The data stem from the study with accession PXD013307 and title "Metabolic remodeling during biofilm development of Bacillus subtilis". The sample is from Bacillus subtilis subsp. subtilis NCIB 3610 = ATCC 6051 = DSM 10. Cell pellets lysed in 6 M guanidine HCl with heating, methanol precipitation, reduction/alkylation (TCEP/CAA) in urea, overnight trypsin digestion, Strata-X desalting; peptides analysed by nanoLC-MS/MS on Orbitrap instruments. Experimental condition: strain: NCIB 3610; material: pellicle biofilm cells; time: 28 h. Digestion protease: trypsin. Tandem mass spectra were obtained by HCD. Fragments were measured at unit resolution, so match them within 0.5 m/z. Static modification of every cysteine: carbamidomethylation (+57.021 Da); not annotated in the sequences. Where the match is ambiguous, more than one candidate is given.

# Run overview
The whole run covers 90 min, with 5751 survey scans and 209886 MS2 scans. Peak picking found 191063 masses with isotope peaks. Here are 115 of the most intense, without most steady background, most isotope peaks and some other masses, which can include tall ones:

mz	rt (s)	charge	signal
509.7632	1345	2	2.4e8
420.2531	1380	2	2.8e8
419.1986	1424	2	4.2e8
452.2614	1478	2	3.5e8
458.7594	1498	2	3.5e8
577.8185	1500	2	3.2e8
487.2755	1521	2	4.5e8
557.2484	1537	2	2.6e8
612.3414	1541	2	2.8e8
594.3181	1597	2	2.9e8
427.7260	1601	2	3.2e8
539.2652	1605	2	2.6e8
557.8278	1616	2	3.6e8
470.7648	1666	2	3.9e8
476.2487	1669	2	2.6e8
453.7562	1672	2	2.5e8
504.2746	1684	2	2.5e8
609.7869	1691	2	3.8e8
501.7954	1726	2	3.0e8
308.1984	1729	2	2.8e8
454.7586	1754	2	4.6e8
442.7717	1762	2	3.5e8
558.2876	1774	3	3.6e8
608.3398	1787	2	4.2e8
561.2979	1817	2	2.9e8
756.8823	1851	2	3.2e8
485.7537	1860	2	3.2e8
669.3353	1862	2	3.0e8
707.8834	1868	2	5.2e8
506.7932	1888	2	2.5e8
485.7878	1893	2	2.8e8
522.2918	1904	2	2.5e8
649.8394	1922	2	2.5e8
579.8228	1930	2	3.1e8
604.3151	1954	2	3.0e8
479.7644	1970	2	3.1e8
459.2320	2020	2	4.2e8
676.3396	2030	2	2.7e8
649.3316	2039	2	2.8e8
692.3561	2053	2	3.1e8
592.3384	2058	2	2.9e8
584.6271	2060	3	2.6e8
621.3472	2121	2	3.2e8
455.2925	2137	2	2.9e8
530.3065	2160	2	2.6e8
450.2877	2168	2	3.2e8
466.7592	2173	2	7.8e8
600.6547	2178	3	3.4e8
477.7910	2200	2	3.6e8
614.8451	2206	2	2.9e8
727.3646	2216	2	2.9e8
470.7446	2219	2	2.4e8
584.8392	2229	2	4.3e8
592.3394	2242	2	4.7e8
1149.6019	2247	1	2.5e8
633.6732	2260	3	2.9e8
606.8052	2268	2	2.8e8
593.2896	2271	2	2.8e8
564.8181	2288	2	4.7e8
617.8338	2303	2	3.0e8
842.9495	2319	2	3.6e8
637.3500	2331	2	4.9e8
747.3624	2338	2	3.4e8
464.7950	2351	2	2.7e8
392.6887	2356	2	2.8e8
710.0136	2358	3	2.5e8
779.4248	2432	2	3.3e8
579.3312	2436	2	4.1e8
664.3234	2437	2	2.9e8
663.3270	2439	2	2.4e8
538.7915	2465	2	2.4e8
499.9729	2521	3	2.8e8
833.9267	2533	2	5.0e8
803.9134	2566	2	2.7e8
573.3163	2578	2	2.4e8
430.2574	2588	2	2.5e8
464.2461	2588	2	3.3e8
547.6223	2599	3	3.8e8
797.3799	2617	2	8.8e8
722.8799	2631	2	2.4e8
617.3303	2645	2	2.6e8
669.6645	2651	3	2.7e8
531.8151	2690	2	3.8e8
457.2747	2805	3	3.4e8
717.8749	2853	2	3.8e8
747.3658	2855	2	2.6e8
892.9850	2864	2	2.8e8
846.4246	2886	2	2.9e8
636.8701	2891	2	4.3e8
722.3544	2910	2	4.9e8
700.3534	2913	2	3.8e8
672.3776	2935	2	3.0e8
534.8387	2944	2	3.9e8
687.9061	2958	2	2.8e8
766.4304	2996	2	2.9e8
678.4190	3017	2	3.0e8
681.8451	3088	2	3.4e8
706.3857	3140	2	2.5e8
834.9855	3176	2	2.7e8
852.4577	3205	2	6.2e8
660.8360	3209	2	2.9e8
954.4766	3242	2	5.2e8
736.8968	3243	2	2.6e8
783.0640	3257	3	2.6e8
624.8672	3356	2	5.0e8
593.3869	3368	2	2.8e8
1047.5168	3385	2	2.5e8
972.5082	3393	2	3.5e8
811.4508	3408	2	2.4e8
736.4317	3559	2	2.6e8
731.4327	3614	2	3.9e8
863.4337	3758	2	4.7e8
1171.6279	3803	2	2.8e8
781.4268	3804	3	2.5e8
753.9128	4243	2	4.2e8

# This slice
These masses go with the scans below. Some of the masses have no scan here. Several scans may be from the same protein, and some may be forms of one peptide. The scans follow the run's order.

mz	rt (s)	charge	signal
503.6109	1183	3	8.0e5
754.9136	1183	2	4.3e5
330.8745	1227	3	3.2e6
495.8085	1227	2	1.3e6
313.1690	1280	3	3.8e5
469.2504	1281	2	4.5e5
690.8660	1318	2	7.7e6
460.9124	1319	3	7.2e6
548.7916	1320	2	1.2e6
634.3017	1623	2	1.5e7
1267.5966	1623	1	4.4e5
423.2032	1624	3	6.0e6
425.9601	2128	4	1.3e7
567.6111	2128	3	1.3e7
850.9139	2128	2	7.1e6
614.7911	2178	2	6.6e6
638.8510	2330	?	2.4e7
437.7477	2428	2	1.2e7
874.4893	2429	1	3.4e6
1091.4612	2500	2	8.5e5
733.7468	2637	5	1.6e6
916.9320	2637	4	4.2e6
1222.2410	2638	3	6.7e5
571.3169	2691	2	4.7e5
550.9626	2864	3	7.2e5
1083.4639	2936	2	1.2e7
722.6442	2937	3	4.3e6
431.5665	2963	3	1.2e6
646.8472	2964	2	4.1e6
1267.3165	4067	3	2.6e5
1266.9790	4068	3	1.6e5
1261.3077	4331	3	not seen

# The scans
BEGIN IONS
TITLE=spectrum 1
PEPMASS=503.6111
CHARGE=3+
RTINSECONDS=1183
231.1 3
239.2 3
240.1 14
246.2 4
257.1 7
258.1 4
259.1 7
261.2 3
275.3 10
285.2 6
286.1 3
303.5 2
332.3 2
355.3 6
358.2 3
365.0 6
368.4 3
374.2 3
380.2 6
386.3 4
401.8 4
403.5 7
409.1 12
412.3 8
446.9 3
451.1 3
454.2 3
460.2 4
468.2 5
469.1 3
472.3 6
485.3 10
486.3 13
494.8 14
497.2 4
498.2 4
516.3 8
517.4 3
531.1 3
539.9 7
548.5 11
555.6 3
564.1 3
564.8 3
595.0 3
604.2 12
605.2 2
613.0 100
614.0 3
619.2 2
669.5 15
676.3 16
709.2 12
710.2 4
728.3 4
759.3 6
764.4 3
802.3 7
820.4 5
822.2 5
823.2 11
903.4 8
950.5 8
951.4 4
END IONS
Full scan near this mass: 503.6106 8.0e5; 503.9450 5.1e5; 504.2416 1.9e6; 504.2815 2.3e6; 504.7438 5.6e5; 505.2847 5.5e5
Fragment ions: y2 at 275.3; b3 at 285.2; y10(3+) at 409.1; y4 at 516.3; y4 13C at 517.4; y10-H2O(2+) or y10-NH3(2+) at 604.2; y10(2+) at 613.0; y11(2+) at 669.5; y6 at 728.3
Call: GNLPNREPDIQKK (very high, 99%)
Protein: Isoleucine--tRNA ligase (ileS, Q45477)

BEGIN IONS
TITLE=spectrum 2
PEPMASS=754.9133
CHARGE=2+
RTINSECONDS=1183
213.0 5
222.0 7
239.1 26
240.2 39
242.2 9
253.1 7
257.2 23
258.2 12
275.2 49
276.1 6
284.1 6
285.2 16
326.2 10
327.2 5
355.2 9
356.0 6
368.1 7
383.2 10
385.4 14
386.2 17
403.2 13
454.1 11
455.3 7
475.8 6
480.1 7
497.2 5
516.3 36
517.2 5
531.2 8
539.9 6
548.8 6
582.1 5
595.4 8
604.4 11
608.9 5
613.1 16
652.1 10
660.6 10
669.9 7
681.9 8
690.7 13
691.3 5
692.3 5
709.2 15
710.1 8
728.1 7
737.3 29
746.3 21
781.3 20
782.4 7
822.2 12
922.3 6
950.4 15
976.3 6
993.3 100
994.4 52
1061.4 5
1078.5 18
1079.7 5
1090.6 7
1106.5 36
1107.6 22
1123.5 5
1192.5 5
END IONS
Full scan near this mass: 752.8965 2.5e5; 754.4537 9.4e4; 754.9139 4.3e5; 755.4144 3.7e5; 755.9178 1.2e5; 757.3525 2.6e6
The same neutral mass as scan 1, at another charge and at about the same time. Recurring here: scan 1's b3, y2 and y4.
Fragment ions: a3 or y2-H2O at 257.2; y2 at 275.2; b3 at 285.2; y3-NH3 at 386.2; y3 at 403.2; y4 at 516.3; y4 13C at 517.2; b12(2+) at 681.9; b7 at 781.3; b7 13C at 782.4; b9-NH3 at 976.3; b9 at 993.3; b9 13C at 994.4; a10 at 1078.5; b10 at 1106.5; b10 13C at 1107.6
Call: GNLPNREPDIQKK (very high, 99%)
Protein: Isoleucine--tRNA ligase (ileS, Q45477)

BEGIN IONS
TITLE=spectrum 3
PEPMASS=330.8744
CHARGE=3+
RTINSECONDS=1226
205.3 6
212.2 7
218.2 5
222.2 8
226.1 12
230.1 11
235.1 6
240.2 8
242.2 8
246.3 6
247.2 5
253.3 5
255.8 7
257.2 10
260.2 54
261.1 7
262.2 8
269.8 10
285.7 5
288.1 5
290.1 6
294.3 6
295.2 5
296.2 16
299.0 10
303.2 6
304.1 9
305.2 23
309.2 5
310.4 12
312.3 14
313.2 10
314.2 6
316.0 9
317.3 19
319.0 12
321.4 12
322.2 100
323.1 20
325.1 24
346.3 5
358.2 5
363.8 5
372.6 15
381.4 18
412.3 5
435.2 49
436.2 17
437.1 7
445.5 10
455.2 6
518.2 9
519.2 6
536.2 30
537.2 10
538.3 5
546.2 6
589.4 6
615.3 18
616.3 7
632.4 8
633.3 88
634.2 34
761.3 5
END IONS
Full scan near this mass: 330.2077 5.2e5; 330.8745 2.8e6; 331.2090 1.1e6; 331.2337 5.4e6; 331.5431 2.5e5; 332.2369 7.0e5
Fragment ions: b2 at 230.1; b5-H2O(2+) at 269.8; y5(2+) at 317.3; y2 at 322.2; precursor-H2O(3+) at 325.1; b3 at 358.2; y6(2+) at 381.4; y3 at 435.2; y3 13C at 436.2; y7(2+) at 445.5; b4 at 455.2; y4-H2O at 518.2; y4 at 536.2; y4 13C at 537.2; y5-H2O at 615.3; y5 at 633.3; y5 13C at 634.2
Call: TKKPTIFR (very high, 99%)
Protein: Isoleucine--tRNA ligase (ileS, Q45477)

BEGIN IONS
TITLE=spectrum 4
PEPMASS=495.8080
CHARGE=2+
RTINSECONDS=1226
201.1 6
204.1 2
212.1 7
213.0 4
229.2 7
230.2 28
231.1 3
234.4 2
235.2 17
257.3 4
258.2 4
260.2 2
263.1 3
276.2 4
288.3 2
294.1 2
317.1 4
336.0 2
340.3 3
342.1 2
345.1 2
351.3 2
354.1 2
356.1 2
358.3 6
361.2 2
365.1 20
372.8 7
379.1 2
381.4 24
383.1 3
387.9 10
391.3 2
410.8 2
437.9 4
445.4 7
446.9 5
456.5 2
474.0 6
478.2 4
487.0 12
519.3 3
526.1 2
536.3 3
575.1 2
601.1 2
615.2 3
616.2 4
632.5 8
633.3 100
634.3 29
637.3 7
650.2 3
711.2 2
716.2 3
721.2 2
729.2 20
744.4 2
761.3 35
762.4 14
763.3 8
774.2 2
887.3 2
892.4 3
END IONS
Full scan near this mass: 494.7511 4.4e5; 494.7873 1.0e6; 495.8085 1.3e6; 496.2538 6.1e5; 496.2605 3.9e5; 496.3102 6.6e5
The same neutral mass as scan 3, at another charge and at about the same time. Recurring here: that scan's b2, b3, y4, y5 and y6(2+).
Fragment ions: b2-H2O at 212.1; b2 at 230.2; b3-H2O at 340.3; b3 at 358.3; y6(2+) at 381.4; precursor-H2O(2+) at 487.0; y4-NH3 at 519.3; y4 at 536.3; y5-H2O at 615.2; y5-NH3 at 616.2; y5 at 633.3; y5 13C at 634.3; y6 at 761.3; y6 13C at 762.4
Call: TKKPTIFR (high, 95%)
Protein: Isoleucine--tRNA ligase (ileS, Q45477)

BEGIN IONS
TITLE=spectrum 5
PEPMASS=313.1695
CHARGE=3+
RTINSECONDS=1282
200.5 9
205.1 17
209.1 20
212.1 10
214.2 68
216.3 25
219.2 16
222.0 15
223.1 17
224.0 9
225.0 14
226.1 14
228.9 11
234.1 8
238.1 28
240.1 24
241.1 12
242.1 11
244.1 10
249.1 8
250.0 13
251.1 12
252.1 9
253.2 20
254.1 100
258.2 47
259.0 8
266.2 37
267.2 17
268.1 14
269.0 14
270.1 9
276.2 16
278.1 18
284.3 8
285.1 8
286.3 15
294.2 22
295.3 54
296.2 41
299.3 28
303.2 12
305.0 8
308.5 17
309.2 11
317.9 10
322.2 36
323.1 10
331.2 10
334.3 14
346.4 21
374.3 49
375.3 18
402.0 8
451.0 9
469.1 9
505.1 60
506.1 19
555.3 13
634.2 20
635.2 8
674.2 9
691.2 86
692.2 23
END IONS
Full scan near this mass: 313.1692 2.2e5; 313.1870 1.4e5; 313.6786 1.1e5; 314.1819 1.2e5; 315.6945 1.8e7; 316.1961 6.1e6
Fragment ions: y4(2+) at 253.2; a3 at 276.2; y2 at 303.2; y5(2+) or b6(2+) at 317.9; y6(2+) at 346.4; y3 at 374.3; y3 13C at 375.3; y4 at 505.1; y4 13C at 506.1; y5 at 634.2; y6 at 691.2; y6 13C at 692.2
Call: VFGEMAKR (very high, 99%)
Protein: Isoleucine--tRNA ligase (ileS, Q45477)

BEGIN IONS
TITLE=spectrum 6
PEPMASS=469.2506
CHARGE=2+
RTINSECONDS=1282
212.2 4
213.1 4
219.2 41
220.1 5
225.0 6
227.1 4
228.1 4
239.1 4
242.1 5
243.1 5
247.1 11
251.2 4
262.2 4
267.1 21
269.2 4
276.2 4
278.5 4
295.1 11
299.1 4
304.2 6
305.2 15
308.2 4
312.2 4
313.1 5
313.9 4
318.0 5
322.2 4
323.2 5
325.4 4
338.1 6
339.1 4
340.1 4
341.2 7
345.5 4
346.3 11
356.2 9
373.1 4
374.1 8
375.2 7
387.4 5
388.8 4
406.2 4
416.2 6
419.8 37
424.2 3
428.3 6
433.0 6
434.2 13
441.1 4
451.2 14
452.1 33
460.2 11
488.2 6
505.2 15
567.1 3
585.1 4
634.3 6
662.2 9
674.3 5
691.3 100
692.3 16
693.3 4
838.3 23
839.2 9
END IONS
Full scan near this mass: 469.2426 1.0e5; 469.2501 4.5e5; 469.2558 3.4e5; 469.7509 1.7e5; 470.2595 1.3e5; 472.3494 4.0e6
The same neutral mass as scan 5, at another charge and at about the same time. The peaks in common include that scan's y3, y4, y5, y6 and y6(2+).
Fragment ions: a2 at 219.2; b2 at 247.1; b3 at 304.2; y6(2+) at 346.3; y3-H2O at 356.2; y3 at 374.1; y7(2+) at 419.8; precursor-H2O(2+) at 460.2; y4-NH3 at 488.2; y4 at 505.2; y5 at 634.3; y6-NH3 at 674.3; y6 at 691.3; y6 13C at 692.3; y7 at 838.3; y7 13C at 839.2
Call: VFGEMAKR (very high, 99%)
Protein: Isoleucine--tRNA ligase (ileS, Q45477)

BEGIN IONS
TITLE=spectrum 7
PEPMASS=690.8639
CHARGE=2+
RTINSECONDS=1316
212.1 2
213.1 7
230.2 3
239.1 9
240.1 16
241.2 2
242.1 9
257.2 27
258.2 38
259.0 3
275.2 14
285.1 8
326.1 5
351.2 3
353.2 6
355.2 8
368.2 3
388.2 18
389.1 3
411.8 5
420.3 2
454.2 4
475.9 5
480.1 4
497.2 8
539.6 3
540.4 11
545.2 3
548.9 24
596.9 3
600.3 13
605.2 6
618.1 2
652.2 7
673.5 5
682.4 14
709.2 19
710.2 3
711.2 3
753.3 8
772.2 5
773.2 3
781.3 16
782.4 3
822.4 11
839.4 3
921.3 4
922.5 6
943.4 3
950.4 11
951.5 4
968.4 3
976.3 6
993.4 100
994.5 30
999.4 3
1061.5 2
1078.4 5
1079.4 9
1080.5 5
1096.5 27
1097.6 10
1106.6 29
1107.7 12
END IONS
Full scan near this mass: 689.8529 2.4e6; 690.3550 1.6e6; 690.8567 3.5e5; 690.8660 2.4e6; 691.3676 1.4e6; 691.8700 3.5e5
Against scan 1, the neutral mass is about 128.10 Da lighter. Shared peaks include scan 1's b3. Moved by the same mass, divided by the ion's charge: that scan's y4 to 388.2 (y3 here), y6 to 600.3 (y5 here), y10(2+) to 548.9 (y9(2+) here).
Fragment ions: a3 or y2-H2O at 257.2; y2-NH3 at 258.2; y2 at 275.2; b3 at 285.1; y3 at 388.2; y3 13C at 389.1; y9(2+) at 548.9; y5 at 600.3; b6 at 652.2; a7 at 753.3; b7 at 781.3; b7 13C at 782.4; b9-NH3 at 976.3; b9 at 993.4; b9 13C at 994.5; y8 at 999.4; y9 at 1096.5; y9 13C at 1097.6; b10 at 1106.6; b10 13C at 1107.7
Call: GNLPNREPDIQK (very high, 99%)
Protein: Isoleucine--tRNA ligase (ileS, Q45477)

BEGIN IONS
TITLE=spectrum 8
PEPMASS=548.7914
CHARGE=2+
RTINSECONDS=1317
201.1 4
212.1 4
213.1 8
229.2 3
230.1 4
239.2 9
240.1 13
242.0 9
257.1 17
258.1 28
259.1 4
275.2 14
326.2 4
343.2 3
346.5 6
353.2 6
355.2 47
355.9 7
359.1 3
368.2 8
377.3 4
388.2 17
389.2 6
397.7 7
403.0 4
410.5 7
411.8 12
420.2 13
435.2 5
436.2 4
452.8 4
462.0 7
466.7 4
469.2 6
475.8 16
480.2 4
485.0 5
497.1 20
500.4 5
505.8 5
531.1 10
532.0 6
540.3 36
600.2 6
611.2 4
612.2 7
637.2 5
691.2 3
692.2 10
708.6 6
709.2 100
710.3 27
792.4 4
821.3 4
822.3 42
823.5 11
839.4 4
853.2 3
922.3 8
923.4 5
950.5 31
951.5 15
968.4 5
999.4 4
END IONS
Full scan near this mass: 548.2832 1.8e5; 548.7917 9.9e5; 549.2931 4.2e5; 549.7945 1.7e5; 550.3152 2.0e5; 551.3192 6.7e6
Relative to scan 7, the neutral mass is about 284.14 Da lighter. The two peak together, so the shorter may have broken off the longer in the ion source. Recurring here: scan 7's y2, y3, y5 and y8. Moved by the same mass: scan 7's b6 to 368.2 (b3 here), b7 to 497.1 (b4 here), b9 to 709.2 (b6 here), b10 to 822.3 (b7 here).
Fragment ions: b2 at 212.1; y2-H2O at 257.1; y2-NH3 at 258.1; y2 at 275.2; b6(2+) at 355.2; b3 at 368.2; y3 at 388.2; y3 13C at 389.2; b7(2+) at 411.8; b8(2+) at 475.8; b4-NH3 at 480.2; b4 at 497.1; y5 at 600.2; b6-H2O at 691.2; b6-NH3 at 692.2; b6 at 709.2; b6 13C at 710.3; b7 at 822.3; b7 13C at 823.5; a8 at 922.3; b8 at 950.5; b8 13C at 951.5; y8 at 999.4
Call: PNREPDIQK (very high, 99%)
Protein: Isoleucine--tRNA ligase (ileS, Q45477)

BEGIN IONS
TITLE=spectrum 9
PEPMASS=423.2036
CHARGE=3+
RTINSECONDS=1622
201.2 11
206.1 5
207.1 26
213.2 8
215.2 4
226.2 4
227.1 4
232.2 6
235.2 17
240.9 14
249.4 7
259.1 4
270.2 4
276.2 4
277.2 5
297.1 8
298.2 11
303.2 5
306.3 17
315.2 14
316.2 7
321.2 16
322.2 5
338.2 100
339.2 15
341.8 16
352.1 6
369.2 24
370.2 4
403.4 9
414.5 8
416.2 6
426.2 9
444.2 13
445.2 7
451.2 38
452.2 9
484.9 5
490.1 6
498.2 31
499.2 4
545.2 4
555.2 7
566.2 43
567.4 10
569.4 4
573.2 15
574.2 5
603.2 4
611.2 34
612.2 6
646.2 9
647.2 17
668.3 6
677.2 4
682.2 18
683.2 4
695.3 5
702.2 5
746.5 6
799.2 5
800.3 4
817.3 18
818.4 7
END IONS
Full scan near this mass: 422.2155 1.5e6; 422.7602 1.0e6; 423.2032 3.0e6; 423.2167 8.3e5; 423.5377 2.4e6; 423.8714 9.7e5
Fragment ions: b2-H2O at 297.1; b2-NH3 at 298.2; b2 at 315.2; y2-NH3 at 321.2; y2 at 338.2; a3 at 416.2; b3-H2O at 426.2; b3 at 444.2; y3 at 451.2; y3 13C at 452.2; y4 at 566.2; y4 13C at 567.4; b4 at 573.2; b4 13C at 574.2; y5 at 695.3; b5 at 702.2; b6 at 817.3; b6 13C at 818.4
Call: KWEEEDIYR (very high, 99%)
Protein: Isoleucine--tRNA ligase (ileS, Q45477)

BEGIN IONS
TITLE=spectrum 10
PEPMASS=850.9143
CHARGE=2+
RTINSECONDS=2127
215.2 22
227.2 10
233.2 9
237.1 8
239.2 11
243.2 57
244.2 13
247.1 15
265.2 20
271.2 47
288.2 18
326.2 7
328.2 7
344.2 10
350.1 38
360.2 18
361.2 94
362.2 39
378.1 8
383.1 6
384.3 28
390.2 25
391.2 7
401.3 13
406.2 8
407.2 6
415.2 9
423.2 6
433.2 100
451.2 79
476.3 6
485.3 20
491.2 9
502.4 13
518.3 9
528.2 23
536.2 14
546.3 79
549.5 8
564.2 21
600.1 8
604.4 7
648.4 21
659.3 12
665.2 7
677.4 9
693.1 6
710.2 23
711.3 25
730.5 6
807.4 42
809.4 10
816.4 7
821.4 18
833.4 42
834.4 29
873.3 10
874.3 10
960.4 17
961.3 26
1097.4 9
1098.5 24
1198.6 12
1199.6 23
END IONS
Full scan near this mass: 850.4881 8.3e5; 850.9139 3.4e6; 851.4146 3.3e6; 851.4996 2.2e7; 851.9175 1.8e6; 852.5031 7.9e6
Fragment ions: a2 at 215.2; b2 at 243.2; y2-NH3 at 344.2; y2 at 361.2; b3 at 390.2; b3 13C at 391.2; y3 at 476.3; b4-H2O at 485.3; y8(2+) at 549.5; y9(2+) at 600.1; b5 at 604.4; y5 at 710.2; y6 at 873.3; y7 at 960.4; y8 at 1097.4; y9 at 1198.6
Call: LEFITHSYPHDWR (very high, 99%)
Protein: Isoleucine--tRNA ligase (ileS, Q45477)

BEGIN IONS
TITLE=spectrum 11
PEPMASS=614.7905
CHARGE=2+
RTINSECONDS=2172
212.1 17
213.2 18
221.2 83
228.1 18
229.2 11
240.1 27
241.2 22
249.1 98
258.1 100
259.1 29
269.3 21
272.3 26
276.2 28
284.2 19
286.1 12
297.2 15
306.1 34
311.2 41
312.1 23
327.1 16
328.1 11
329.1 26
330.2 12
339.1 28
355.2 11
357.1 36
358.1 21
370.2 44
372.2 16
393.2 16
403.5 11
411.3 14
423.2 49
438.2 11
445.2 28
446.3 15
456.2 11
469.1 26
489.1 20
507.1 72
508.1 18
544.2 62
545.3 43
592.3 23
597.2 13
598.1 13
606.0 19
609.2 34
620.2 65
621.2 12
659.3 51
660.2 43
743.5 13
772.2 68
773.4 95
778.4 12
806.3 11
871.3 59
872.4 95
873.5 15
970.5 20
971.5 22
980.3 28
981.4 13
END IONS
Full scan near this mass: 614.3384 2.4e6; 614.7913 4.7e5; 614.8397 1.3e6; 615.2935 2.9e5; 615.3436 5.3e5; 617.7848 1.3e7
Fragment ions: a2 at 221.2; b2 at 249.1; y2 at 276.2; b3 at 306.1; b4 at 393.2; y3 at 423.2; b5-H2O at 489.1; b5 at 507.1; b5 13C at 508.1; y4-NH3 or a6 at 592.3; precursor-H2O(2+) at 606.0; y4 at 609.2; b6 at 620.2; b6 13C at 621.2; a7 at 778.4; b7 at 806.3; y8 at 980.3; y8 13C at 981.4
Call: [Gln->pyro-Glu]-QHGSNIWFEK (very high, 99%)
Protein: Isoleucine--tRNA ligase (ileS, Q45477)

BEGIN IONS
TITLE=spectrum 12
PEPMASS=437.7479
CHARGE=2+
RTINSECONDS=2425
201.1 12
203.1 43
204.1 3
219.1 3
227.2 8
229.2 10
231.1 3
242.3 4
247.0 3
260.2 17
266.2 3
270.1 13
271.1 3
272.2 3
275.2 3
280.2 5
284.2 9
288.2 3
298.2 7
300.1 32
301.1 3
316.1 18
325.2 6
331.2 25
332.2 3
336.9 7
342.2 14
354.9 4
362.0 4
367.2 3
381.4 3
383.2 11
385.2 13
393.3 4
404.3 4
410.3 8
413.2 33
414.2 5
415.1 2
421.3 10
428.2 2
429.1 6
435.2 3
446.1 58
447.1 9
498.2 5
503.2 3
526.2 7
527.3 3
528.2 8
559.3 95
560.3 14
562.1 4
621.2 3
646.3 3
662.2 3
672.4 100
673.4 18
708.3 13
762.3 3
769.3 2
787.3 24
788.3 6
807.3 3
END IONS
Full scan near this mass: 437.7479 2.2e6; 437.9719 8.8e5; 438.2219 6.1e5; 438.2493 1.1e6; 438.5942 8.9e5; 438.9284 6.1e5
Fragment ions: b2 at 203.1; y2 at 260.2; a3 at 288.2; b3-H2O at 298.2; b3 at 316.1; y3 at 331.2; y4-H2O at 428.2; y4 at 446.1; y4 13C at 447.1; b5-H2O at 526.2; b5-H2O 13C at 527.3; y5 at 559.3; y5 13C at 560.3; y6 at 672.4; y6 13C at 673.4; y7 at 787.3; y7 13C at 788.3
Call: SDLLDAIK (very high, 99%)
Protein: Isoleucine--tRNA ligase (ileS, Q45477)

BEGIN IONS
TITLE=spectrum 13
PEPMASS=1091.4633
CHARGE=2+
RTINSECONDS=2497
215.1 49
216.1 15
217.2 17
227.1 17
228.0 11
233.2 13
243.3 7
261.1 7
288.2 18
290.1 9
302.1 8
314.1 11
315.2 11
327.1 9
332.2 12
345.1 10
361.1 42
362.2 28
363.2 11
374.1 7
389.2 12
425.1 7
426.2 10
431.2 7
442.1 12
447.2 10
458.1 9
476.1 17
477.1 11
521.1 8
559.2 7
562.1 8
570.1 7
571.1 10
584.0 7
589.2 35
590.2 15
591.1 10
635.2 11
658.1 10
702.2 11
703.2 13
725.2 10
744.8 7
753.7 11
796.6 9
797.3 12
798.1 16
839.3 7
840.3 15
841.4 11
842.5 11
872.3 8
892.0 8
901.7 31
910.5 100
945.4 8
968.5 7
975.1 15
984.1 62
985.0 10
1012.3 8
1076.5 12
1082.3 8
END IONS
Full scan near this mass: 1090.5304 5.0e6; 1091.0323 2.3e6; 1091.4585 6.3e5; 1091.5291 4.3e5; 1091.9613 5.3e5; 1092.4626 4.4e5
Fragment ions: y2-H2O at 243.3; y2 at 261.1; b3 at 288.2; y3-H2O at 314.1; y3-NH3 at 315.2; y3 at 332.2; b4 at 389.2; y4 at 447.2; y5 at 562.1; y13-H2O(2+) at 744.8; y7 at 872.3; y9 at 1076.5
Call: GVMTSEAPGFEGM[Oxidation]FYDDANK (high, 90%)
Protein: Isoleucine--tRNA ligase (ileS, Q45477)

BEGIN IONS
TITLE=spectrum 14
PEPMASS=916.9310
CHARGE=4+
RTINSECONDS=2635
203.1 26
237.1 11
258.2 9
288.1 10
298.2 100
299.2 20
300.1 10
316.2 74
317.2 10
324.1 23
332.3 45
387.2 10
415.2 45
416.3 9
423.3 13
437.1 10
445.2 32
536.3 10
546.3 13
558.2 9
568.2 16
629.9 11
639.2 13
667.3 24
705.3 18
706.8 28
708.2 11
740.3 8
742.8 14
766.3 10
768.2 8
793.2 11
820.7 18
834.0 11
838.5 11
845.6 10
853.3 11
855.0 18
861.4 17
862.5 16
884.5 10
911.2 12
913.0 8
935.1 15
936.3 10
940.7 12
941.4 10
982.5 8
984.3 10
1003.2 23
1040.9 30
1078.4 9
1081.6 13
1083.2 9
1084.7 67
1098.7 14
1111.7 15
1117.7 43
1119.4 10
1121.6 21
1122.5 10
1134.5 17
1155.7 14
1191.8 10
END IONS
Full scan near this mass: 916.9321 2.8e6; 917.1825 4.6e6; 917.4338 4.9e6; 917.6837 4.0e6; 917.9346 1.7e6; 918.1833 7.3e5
Fragment ions: b2 at 203.1; y2-NH3 at 258.2; a3 at 288.1; b3-H2O at 298.2; b3 at 316.2; y3 at 332.3; b4 at 415.2; b4 13C at 416.3; y4 at 445.2; b5 at 546.3; y5 at 558.2; y11(2+) at 629.9; b17-H2O(2+) at 834.0; y17(2+) at 911.2; b9 at 982.5; b20(2+) at 1040.9; b10 at 1081.6; y31(3+) at 1084.7; y21(2+) at 1098.7; y32(3+) at 1117.7; y10 at 1121.6; y10 13C at 1122.5; y23(2+) at 1191.8
Call: DSLVMLGEHVTTDAGTGCVHTAPGHGEDDFIIGQK (very high, 99%)
Protein: Isoleucine--tRNA ligase (ileS, Q45477)

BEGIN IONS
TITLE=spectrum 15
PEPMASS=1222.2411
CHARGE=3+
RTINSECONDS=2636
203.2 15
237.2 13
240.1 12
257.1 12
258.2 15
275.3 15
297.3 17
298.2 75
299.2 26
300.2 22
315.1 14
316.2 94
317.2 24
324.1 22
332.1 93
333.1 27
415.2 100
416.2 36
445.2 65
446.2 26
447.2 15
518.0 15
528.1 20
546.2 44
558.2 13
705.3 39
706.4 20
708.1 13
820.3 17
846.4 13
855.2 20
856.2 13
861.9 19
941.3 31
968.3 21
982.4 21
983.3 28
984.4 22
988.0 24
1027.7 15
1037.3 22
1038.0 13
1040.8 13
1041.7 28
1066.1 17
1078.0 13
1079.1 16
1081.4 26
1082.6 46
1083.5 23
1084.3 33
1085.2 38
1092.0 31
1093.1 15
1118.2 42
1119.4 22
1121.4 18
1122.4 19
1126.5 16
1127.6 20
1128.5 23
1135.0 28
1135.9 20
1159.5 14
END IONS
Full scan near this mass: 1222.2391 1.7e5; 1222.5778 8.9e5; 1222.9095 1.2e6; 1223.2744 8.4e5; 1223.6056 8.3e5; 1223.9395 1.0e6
The same neutral mass as scan 14, in a different charge state and at about the same time. Recurring here: that scan's b5, b9, b10, y3, y4, y5, y10 and y31(3+).
Fragment ions: b2 at 203.2; y2-H2O at 257.1; y2-NH3 at 258.2; y2 at 275.3; b3-H2O at 298.2; y3-NH3 at 315.1; b3 at 316.2; y3 at 332.1; b4 at 415.2; b4 13C at 416.2; y4 at 445.2; y4 13C at 446.2; b5-H2O at 528.1; b5 at 546.2; y5 at 558.2; y6 at 705.3; y6 13C at 706.4; y7 at 820.3; b9 at 982.4; y30(3+) or b20(2+) at 1040.8; b10 at 1081.4; b21-H2O(2+) at 1082.6; y31(3+) at 1084.3; b22-H2O(2+) at 1118.2; y10 at 1121.4
Call: DSLVMLGEHVTTDAGTGCVHTAPGHGEDDFIIGQK (high, 90%)
Protein: Isoleucine--tRNA ligase (ileS, Q45477)

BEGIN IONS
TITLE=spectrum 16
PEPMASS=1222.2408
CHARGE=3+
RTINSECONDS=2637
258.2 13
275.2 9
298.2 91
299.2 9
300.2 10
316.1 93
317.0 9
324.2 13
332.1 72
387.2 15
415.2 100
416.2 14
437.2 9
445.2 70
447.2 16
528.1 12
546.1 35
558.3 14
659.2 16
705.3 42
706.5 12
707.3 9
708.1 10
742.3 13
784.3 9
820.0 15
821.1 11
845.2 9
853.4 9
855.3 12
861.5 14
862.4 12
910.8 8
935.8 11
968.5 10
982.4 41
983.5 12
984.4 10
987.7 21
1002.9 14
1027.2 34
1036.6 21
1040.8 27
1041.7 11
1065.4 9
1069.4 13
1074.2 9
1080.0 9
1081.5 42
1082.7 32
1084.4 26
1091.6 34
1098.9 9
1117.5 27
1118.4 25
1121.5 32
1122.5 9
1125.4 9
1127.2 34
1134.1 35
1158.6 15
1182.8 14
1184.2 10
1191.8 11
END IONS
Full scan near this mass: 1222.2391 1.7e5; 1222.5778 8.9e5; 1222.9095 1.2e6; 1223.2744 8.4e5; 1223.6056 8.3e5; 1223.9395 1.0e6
Same precursor as scan 15 and at about the same time. Recurring here: that scan's b10, y2, y3, y4, y5, y6, y10 and y31(3+).
Fragment ions: y2 at 275.2; b3 at 316.1; y3 at 332.1; b4 at 415.2; b4 13C at 416.2; y4 at 445.2; b5-H2O at 528.1; b5 at 546.1; y5 at 558.3; b6 at 659.2; y6 at 705.3; y6 13C at 706.5; y14(2+) at 742.3; y16(2+) at 861.5; y17(2+) or b27(3+) at 910.8; b9 at 982.4; b9 13C at 983.5; b20(2+) or y30(3+) at 1040.8; b10 at 1081.5; b10 13C at 1082.7; y31(3+) at 1084.4; b21(2+) at 1091.6; y21(2+) at 1098.9; y10 at 1121.5; y10 13C at 1122.5; b22(2+) at 1127.2; y22(2+) at 1134.1; y23(2+) at 1191.8
Call: DSLVMLGEHVTTDAGTGCVHTAPGHGEDDFIIGQK (very high, 99%)
Protein: Isoleucine--tRNA ligase (ileS, Q45477)

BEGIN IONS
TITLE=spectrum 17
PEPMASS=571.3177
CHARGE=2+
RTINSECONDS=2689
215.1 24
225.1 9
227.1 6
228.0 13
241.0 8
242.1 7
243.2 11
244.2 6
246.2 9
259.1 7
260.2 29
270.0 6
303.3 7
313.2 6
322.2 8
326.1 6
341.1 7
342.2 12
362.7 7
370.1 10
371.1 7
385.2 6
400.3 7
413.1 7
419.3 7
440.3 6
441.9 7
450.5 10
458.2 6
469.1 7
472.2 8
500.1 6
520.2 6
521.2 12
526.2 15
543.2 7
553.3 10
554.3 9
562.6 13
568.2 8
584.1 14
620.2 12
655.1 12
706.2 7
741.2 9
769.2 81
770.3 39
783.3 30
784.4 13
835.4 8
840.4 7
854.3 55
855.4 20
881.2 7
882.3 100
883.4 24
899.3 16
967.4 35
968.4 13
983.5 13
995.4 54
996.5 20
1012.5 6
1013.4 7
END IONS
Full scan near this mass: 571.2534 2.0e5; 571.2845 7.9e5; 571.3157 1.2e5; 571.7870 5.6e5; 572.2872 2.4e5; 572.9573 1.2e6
Fragment ions: b3-H2O or y2-H2O at 228.0; y2 at 246.2; y3 at 303.3; b4-H2O at 341.1; y5 at 521.2; y6 at 620.2; y7 at 783.3; y7 13C at 784.4; y9 at 983.5; b10 at 995.4; b10 13C at 996.5
Call: SASIYVAFGVK (high, 90%)
Protein: Isoleucine--tRNA ligase (ileS, Q45477)

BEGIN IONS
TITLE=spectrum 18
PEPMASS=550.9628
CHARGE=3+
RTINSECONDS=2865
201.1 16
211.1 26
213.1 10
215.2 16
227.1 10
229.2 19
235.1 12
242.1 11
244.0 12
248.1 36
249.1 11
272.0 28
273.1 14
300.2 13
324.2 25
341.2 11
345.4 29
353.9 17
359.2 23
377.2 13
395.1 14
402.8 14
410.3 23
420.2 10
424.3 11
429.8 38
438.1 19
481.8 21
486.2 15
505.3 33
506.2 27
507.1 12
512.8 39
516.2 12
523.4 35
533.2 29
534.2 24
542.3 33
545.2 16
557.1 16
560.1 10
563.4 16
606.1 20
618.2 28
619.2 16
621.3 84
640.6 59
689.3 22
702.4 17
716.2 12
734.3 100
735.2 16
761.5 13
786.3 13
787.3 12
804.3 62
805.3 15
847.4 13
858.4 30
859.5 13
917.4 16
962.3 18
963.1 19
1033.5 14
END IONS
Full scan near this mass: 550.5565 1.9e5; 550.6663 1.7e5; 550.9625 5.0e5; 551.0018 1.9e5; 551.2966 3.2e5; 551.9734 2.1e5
Fragment ions: a2 at 235.1; y2 at 248.1; y6(2+) at 345.4; y3-H2O at 359.2; y3 at 377.2; y7(2+) at 402.8; b7(2+) at 424.3; b8(2+) at 481.8; y4 at 505.3; y13(3+) at 512.8; precursor-H2O(3+) at 545.2; y5 at 618.2; b5 at 621.3; y6 at 689.3; b12(2+) at 702.4; b6 at 734.3; b6 13C at 735.2; y7 at 804.3; y7 13C at 805.3; b7 at 847.4; y8 at 917.4; b8 at 962.3; b9 at 1033.5
Call: DFRSDLLDAIKETK (very high, 99%)
Protein: Isoleucine--tRNA ligase (ileS, Q45477)

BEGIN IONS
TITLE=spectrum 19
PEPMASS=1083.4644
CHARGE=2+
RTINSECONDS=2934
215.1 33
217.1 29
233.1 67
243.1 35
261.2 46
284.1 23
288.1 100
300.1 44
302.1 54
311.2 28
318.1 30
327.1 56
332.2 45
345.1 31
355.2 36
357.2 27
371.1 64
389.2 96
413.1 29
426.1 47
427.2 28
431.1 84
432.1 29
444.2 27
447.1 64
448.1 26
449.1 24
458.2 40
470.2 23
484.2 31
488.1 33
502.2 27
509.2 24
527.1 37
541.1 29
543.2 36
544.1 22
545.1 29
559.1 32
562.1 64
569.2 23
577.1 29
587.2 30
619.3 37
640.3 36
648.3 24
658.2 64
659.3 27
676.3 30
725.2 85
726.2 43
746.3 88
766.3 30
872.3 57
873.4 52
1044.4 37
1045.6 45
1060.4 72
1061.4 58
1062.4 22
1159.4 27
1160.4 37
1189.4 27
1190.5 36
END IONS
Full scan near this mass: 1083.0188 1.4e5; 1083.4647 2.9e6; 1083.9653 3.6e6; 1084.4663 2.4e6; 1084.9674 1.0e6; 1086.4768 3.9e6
Against scan 13, the neutral mass is about 16.00 Da lighter. Recurring here: scan 13's b3, b4, y2, y3, y4, y5 and y7. Moved by the same mass: scan 13's y9 to 1060.4.
Fragment ions: y2-H2O at 243.1; y2 at 261.2; b3 at 288.1; y3 at 332.2; b4 at 389.2; y4 at 447.1; y4 13C at 448.1; b5-H2O at 458.2; y5 at 562.1; b6-H2O at 587.2; a7 at 648.3; b7 at 676.3; y6 at 725.2; y6 13C at 726.2; y7 at 872.3; y9 at 1060.4; y9 13C at 1061.4; y10 at 1189.4
Call: GVMTSEAPGFEGMFYDDANK (very high, 99%)
Protein: Isoleucine--tRNA ligase (ileS, Q45477)

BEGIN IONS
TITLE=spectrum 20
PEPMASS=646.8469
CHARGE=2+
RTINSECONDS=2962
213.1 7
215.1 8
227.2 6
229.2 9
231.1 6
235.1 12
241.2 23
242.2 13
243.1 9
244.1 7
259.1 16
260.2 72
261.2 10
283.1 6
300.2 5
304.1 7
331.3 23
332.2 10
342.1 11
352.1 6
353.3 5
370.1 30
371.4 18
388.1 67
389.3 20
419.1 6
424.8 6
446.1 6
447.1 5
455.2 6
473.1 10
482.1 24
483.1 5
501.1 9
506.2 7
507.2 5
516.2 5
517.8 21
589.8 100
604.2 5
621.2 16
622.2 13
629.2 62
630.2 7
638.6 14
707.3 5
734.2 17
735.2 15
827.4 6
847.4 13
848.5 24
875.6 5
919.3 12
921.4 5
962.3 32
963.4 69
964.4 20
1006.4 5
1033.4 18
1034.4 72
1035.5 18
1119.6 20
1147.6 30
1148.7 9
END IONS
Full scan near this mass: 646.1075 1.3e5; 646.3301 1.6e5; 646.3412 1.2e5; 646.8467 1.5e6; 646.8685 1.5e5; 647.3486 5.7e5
Against scan 18, this peptide measures about 358.19 Da lighter. Shared peaks include that scan's b5, b6, b7, b8 and b9. Shifted by that mass: scan 18's y5 to 260.2 (y2 here), y6 to 331.3 (y3 here), y7 to 446.1 (y4 here).
Fragment ions: a2 at 235.1; y2 at 260.2; y3 at 331.3; b3 at 419.1; y4 at 446.1; b4 at 506.2; y10(2+) at 589.8; b5-NH3 at 604.2; b5 at 621.2; precursor-NH3(2+) at 638.6; b6 at 734.2; b7 at 847.4; b8 at 962.3; b9 at 1033.4
Call: DFRSDLLDAIK (very high, 99%)
Protein: Isoleucine--tRNA ligase (ileS, Q45477)

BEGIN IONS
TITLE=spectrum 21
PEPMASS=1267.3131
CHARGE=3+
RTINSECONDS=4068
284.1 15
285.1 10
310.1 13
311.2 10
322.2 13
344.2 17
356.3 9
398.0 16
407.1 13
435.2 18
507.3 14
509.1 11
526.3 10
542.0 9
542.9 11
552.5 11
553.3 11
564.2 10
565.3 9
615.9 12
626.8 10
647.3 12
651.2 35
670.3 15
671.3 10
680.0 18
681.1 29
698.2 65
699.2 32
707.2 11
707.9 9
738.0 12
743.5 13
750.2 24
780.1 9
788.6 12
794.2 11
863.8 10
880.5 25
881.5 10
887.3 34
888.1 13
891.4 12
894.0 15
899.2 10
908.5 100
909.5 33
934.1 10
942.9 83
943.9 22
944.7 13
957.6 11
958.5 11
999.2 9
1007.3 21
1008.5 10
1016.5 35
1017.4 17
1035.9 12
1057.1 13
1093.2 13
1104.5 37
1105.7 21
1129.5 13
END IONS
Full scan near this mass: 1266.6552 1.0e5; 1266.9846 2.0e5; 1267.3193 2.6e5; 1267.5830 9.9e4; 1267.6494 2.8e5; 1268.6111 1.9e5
Fragment ions: y2 at 322.2; y3 at 435.2; b4 at 542.0; y4 at 564.2; y10(2+) at 615.9; y5 at 651.2; b6 at 698.2; b6 13C at 699.2; b12(2+) at 707.9; b13(2+) at 743.5; y6 at 750.2; y7 at 887.3; b8-NH3 at 891.4; b8 at 908.5; b8 13C at 909.5; y16(2+) at 942.9; y17(2+) at 1007.3; y8 at 1016.5; y8 13C at 1017.4; y18(2+) at 1035.9; y19(2+) at 1093.2; b10 at 1104.5; b10 13C at 1105.7; y9 at 1129.5
Call: QRAWGVPIPVFYAENGEPVITDETIEHVSELFR as its M+1 isotope (low, 60%); else QRAWGVPIPVFYAEN[Deamidated]GEPVITDETIEHVSELFR (very low, 25%)
A deamidated peptide is hard to tell from a heavier isotope of the unmodified one.
Protein: Isoleucine--tRNA ligase (ileS, Q45477)

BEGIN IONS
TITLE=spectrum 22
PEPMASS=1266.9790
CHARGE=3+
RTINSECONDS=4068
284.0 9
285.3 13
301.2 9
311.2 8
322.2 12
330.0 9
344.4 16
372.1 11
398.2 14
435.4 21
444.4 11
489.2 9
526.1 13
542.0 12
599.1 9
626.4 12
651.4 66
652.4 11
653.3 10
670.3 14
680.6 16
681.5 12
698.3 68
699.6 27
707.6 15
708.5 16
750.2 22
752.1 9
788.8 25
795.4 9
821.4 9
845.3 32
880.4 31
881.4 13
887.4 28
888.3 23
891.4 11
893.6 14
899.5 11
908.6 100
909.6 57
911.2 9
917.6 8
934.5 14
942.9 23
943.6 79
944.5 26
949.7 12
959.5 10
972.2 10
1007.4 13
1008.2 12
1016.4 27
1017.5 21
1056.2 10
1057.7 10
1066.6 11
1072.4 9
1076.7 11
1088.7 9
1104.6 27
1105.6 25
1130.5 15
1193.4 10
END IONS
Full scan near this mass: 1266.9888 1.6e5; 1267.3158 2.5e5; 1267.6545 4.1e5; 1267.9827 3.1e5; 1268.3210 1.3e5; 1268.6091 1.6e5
Fragment ions: y2 at 322.2; b7(2+) at 398.2; y7(2+) at 444.4; b11(2+) at 626.4; y5 at 651.4; y5 13C at 652.4; b6 at 698.3; b7 at 795.4; y14(2+) at 845.3; y7 at 887.4; b8-NH3 at 891.4; b16(2+) at 893.6; b8 at 908.6; b8 13C at 909.6; y16(2+) at 942.9; y17(2+) at 1007.4; y8 at 1016.4; y8 13C at 1017.5; b19(2+) at 1056.2; b10 at 1104.6
Call: QRAWGVPIPVFYAENGEPVITDETIEHVSELFR (very high, 99%)
Protein: Isoleucine--tRNA ligase (ileS, Q45477)

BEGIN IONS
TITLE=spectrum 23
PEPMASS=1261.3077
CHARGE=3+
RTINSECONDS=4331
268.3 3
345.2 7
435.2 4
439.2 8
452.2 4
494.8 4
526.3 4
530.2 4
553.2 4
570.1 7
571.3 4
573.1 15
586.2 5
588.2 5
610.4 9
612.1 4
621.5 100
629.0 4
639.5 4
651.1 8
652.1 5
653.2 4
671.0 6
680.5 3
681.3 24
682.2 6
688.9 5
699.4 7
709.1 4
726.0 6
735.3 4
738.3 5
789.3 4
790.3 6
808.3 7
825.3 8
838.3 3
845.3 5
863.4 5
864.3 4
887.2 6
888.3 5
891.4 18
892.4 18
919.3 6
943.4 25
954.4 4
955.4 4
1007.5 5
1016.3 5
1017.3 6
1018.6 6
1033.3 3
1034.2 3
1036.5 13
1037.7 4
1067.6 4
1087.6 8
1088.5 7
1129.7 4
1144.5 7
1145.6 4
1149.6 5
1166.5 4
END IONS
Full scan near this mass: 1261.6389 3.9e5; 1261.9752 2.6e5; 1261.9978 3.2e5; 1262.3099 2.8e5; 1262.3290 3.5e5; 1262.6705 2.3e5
Compared with scan 22, the neutral mass is about 17.01 Da lighter. Shared peaks include scan 22's y17(2+). Shifted by that mass: that scan's b6 to 681.3, b8 to 891.4, b10 to 1087.6.
Fragment ions: y3 at 435.2; b6 at 681.3; b6 13C at 682.2; b8 at 891.4; y16(2+) at 943.4; y17(2+) at 1007.5; y18(2+) at 1036.5; b10 at 1087.6; b10 13C at 1088.5
Call: [Gln->pyro-Glu]-QRAWGVPIPVFYAENGEPVITDETIEHVSELFR (very high, 99%)
Protein: Isoleucine--tRNA ligase (ileS, Q45477)

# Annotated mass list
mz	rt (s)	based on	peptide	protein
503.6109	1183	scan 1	GNLPNREPDIQKK	ileS
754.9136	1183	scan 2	GNLPNREPDIQKK	ileS
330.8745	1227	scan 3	TKKPTIFR	ileS
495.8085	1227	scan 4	TKKPTIFR	ileS
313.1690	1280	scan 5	VFGEMAKR	ileS
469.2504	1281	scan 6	VFGEMAKR	ileS
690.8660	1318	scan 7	GNLPNREPDIQK	ileS
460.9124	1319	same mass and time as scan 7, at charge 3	GNLPNREPDIQK	ileS
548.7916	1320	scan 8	PNREPDIQK	ileS
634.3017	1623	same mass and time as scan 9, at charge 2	KWEEEDIYR	ileS
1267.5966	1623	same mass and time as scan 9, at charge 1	KWEEEDIYR	ileS
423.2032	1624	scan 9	KWEEEDIYR	ileS
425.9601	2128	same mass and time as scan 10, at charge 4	LEFITHSYPHDWR	ileS
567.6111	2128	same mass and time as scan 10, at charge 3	LEFITHSYPHDWR	ileS
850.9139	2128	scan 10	LEFITHSYPHDWR	ileS
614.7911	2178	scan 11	[Gln->pyro-Glu]-QHGSNIWFEK	ileS
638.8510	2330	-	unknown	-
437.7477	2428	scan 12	SDLLDAIK	ileS
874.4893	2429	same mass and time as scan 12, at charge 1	SDLLDAIK	ileS
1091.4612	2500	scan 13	GVMTSEAPGFEGM[Oxidation]FYDDANK	ileS
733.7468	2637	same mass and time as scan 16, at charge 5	DSLVMLGEHVTTDAGTGCVHTAPGHGEDDFIIGQK	ileS
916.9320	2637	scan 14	DSLVMLGEHVTTDAGTGCVHTAPGHGEDDFIIGQK	ileS
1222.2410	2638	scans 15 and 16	DSLVMLGEHVTTDAGTGCVHTAPGHGEDDFIIGQK	ileS
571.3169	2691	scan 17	SASIYVAFGVK	ileS
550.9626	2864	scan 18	DFRSDLLDAIKETK	ileS
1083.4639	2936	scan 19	GVMTSEAPGFEGMFYDDANK	ileS
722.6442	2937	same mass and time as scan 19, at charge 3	GVMTSEAPGFEGMFYDDANK	ileS
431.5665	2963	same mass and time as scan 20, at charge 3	DFRSDLLDAIK	ileS
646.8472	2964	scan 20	DFRSDLLDAIK	ileS
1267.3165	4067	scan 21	QRAWGVPIPVFYAENGEPVITDETIEHVSELFR as its M+1 isotope (uncertain)	ileS
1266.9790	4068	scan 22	QRAWGVPIPVFYAENGEPVITDETIEHVSELFR	ileS
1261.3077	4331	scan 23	[Gln->pyro-Glu]-QRAWGVPIPVFYAENGEPVITDETIEHVSELFR	ileS

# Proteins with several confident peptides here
- Scans 1, 2, 3, 4, 5, 6, 7, 8, 9, 10, 11, 12, 13, 14, 15, 16, 17, 18, 19, 20, 21, 22 and 23: 15 peptides of Isoleucine--tRNA ligase (ileS, Q45477). These scans cover residues 18-38, 167-174, 206-216, 305-339, 352-371, 386-406, 417-430 and 455-497 of its 921 residues.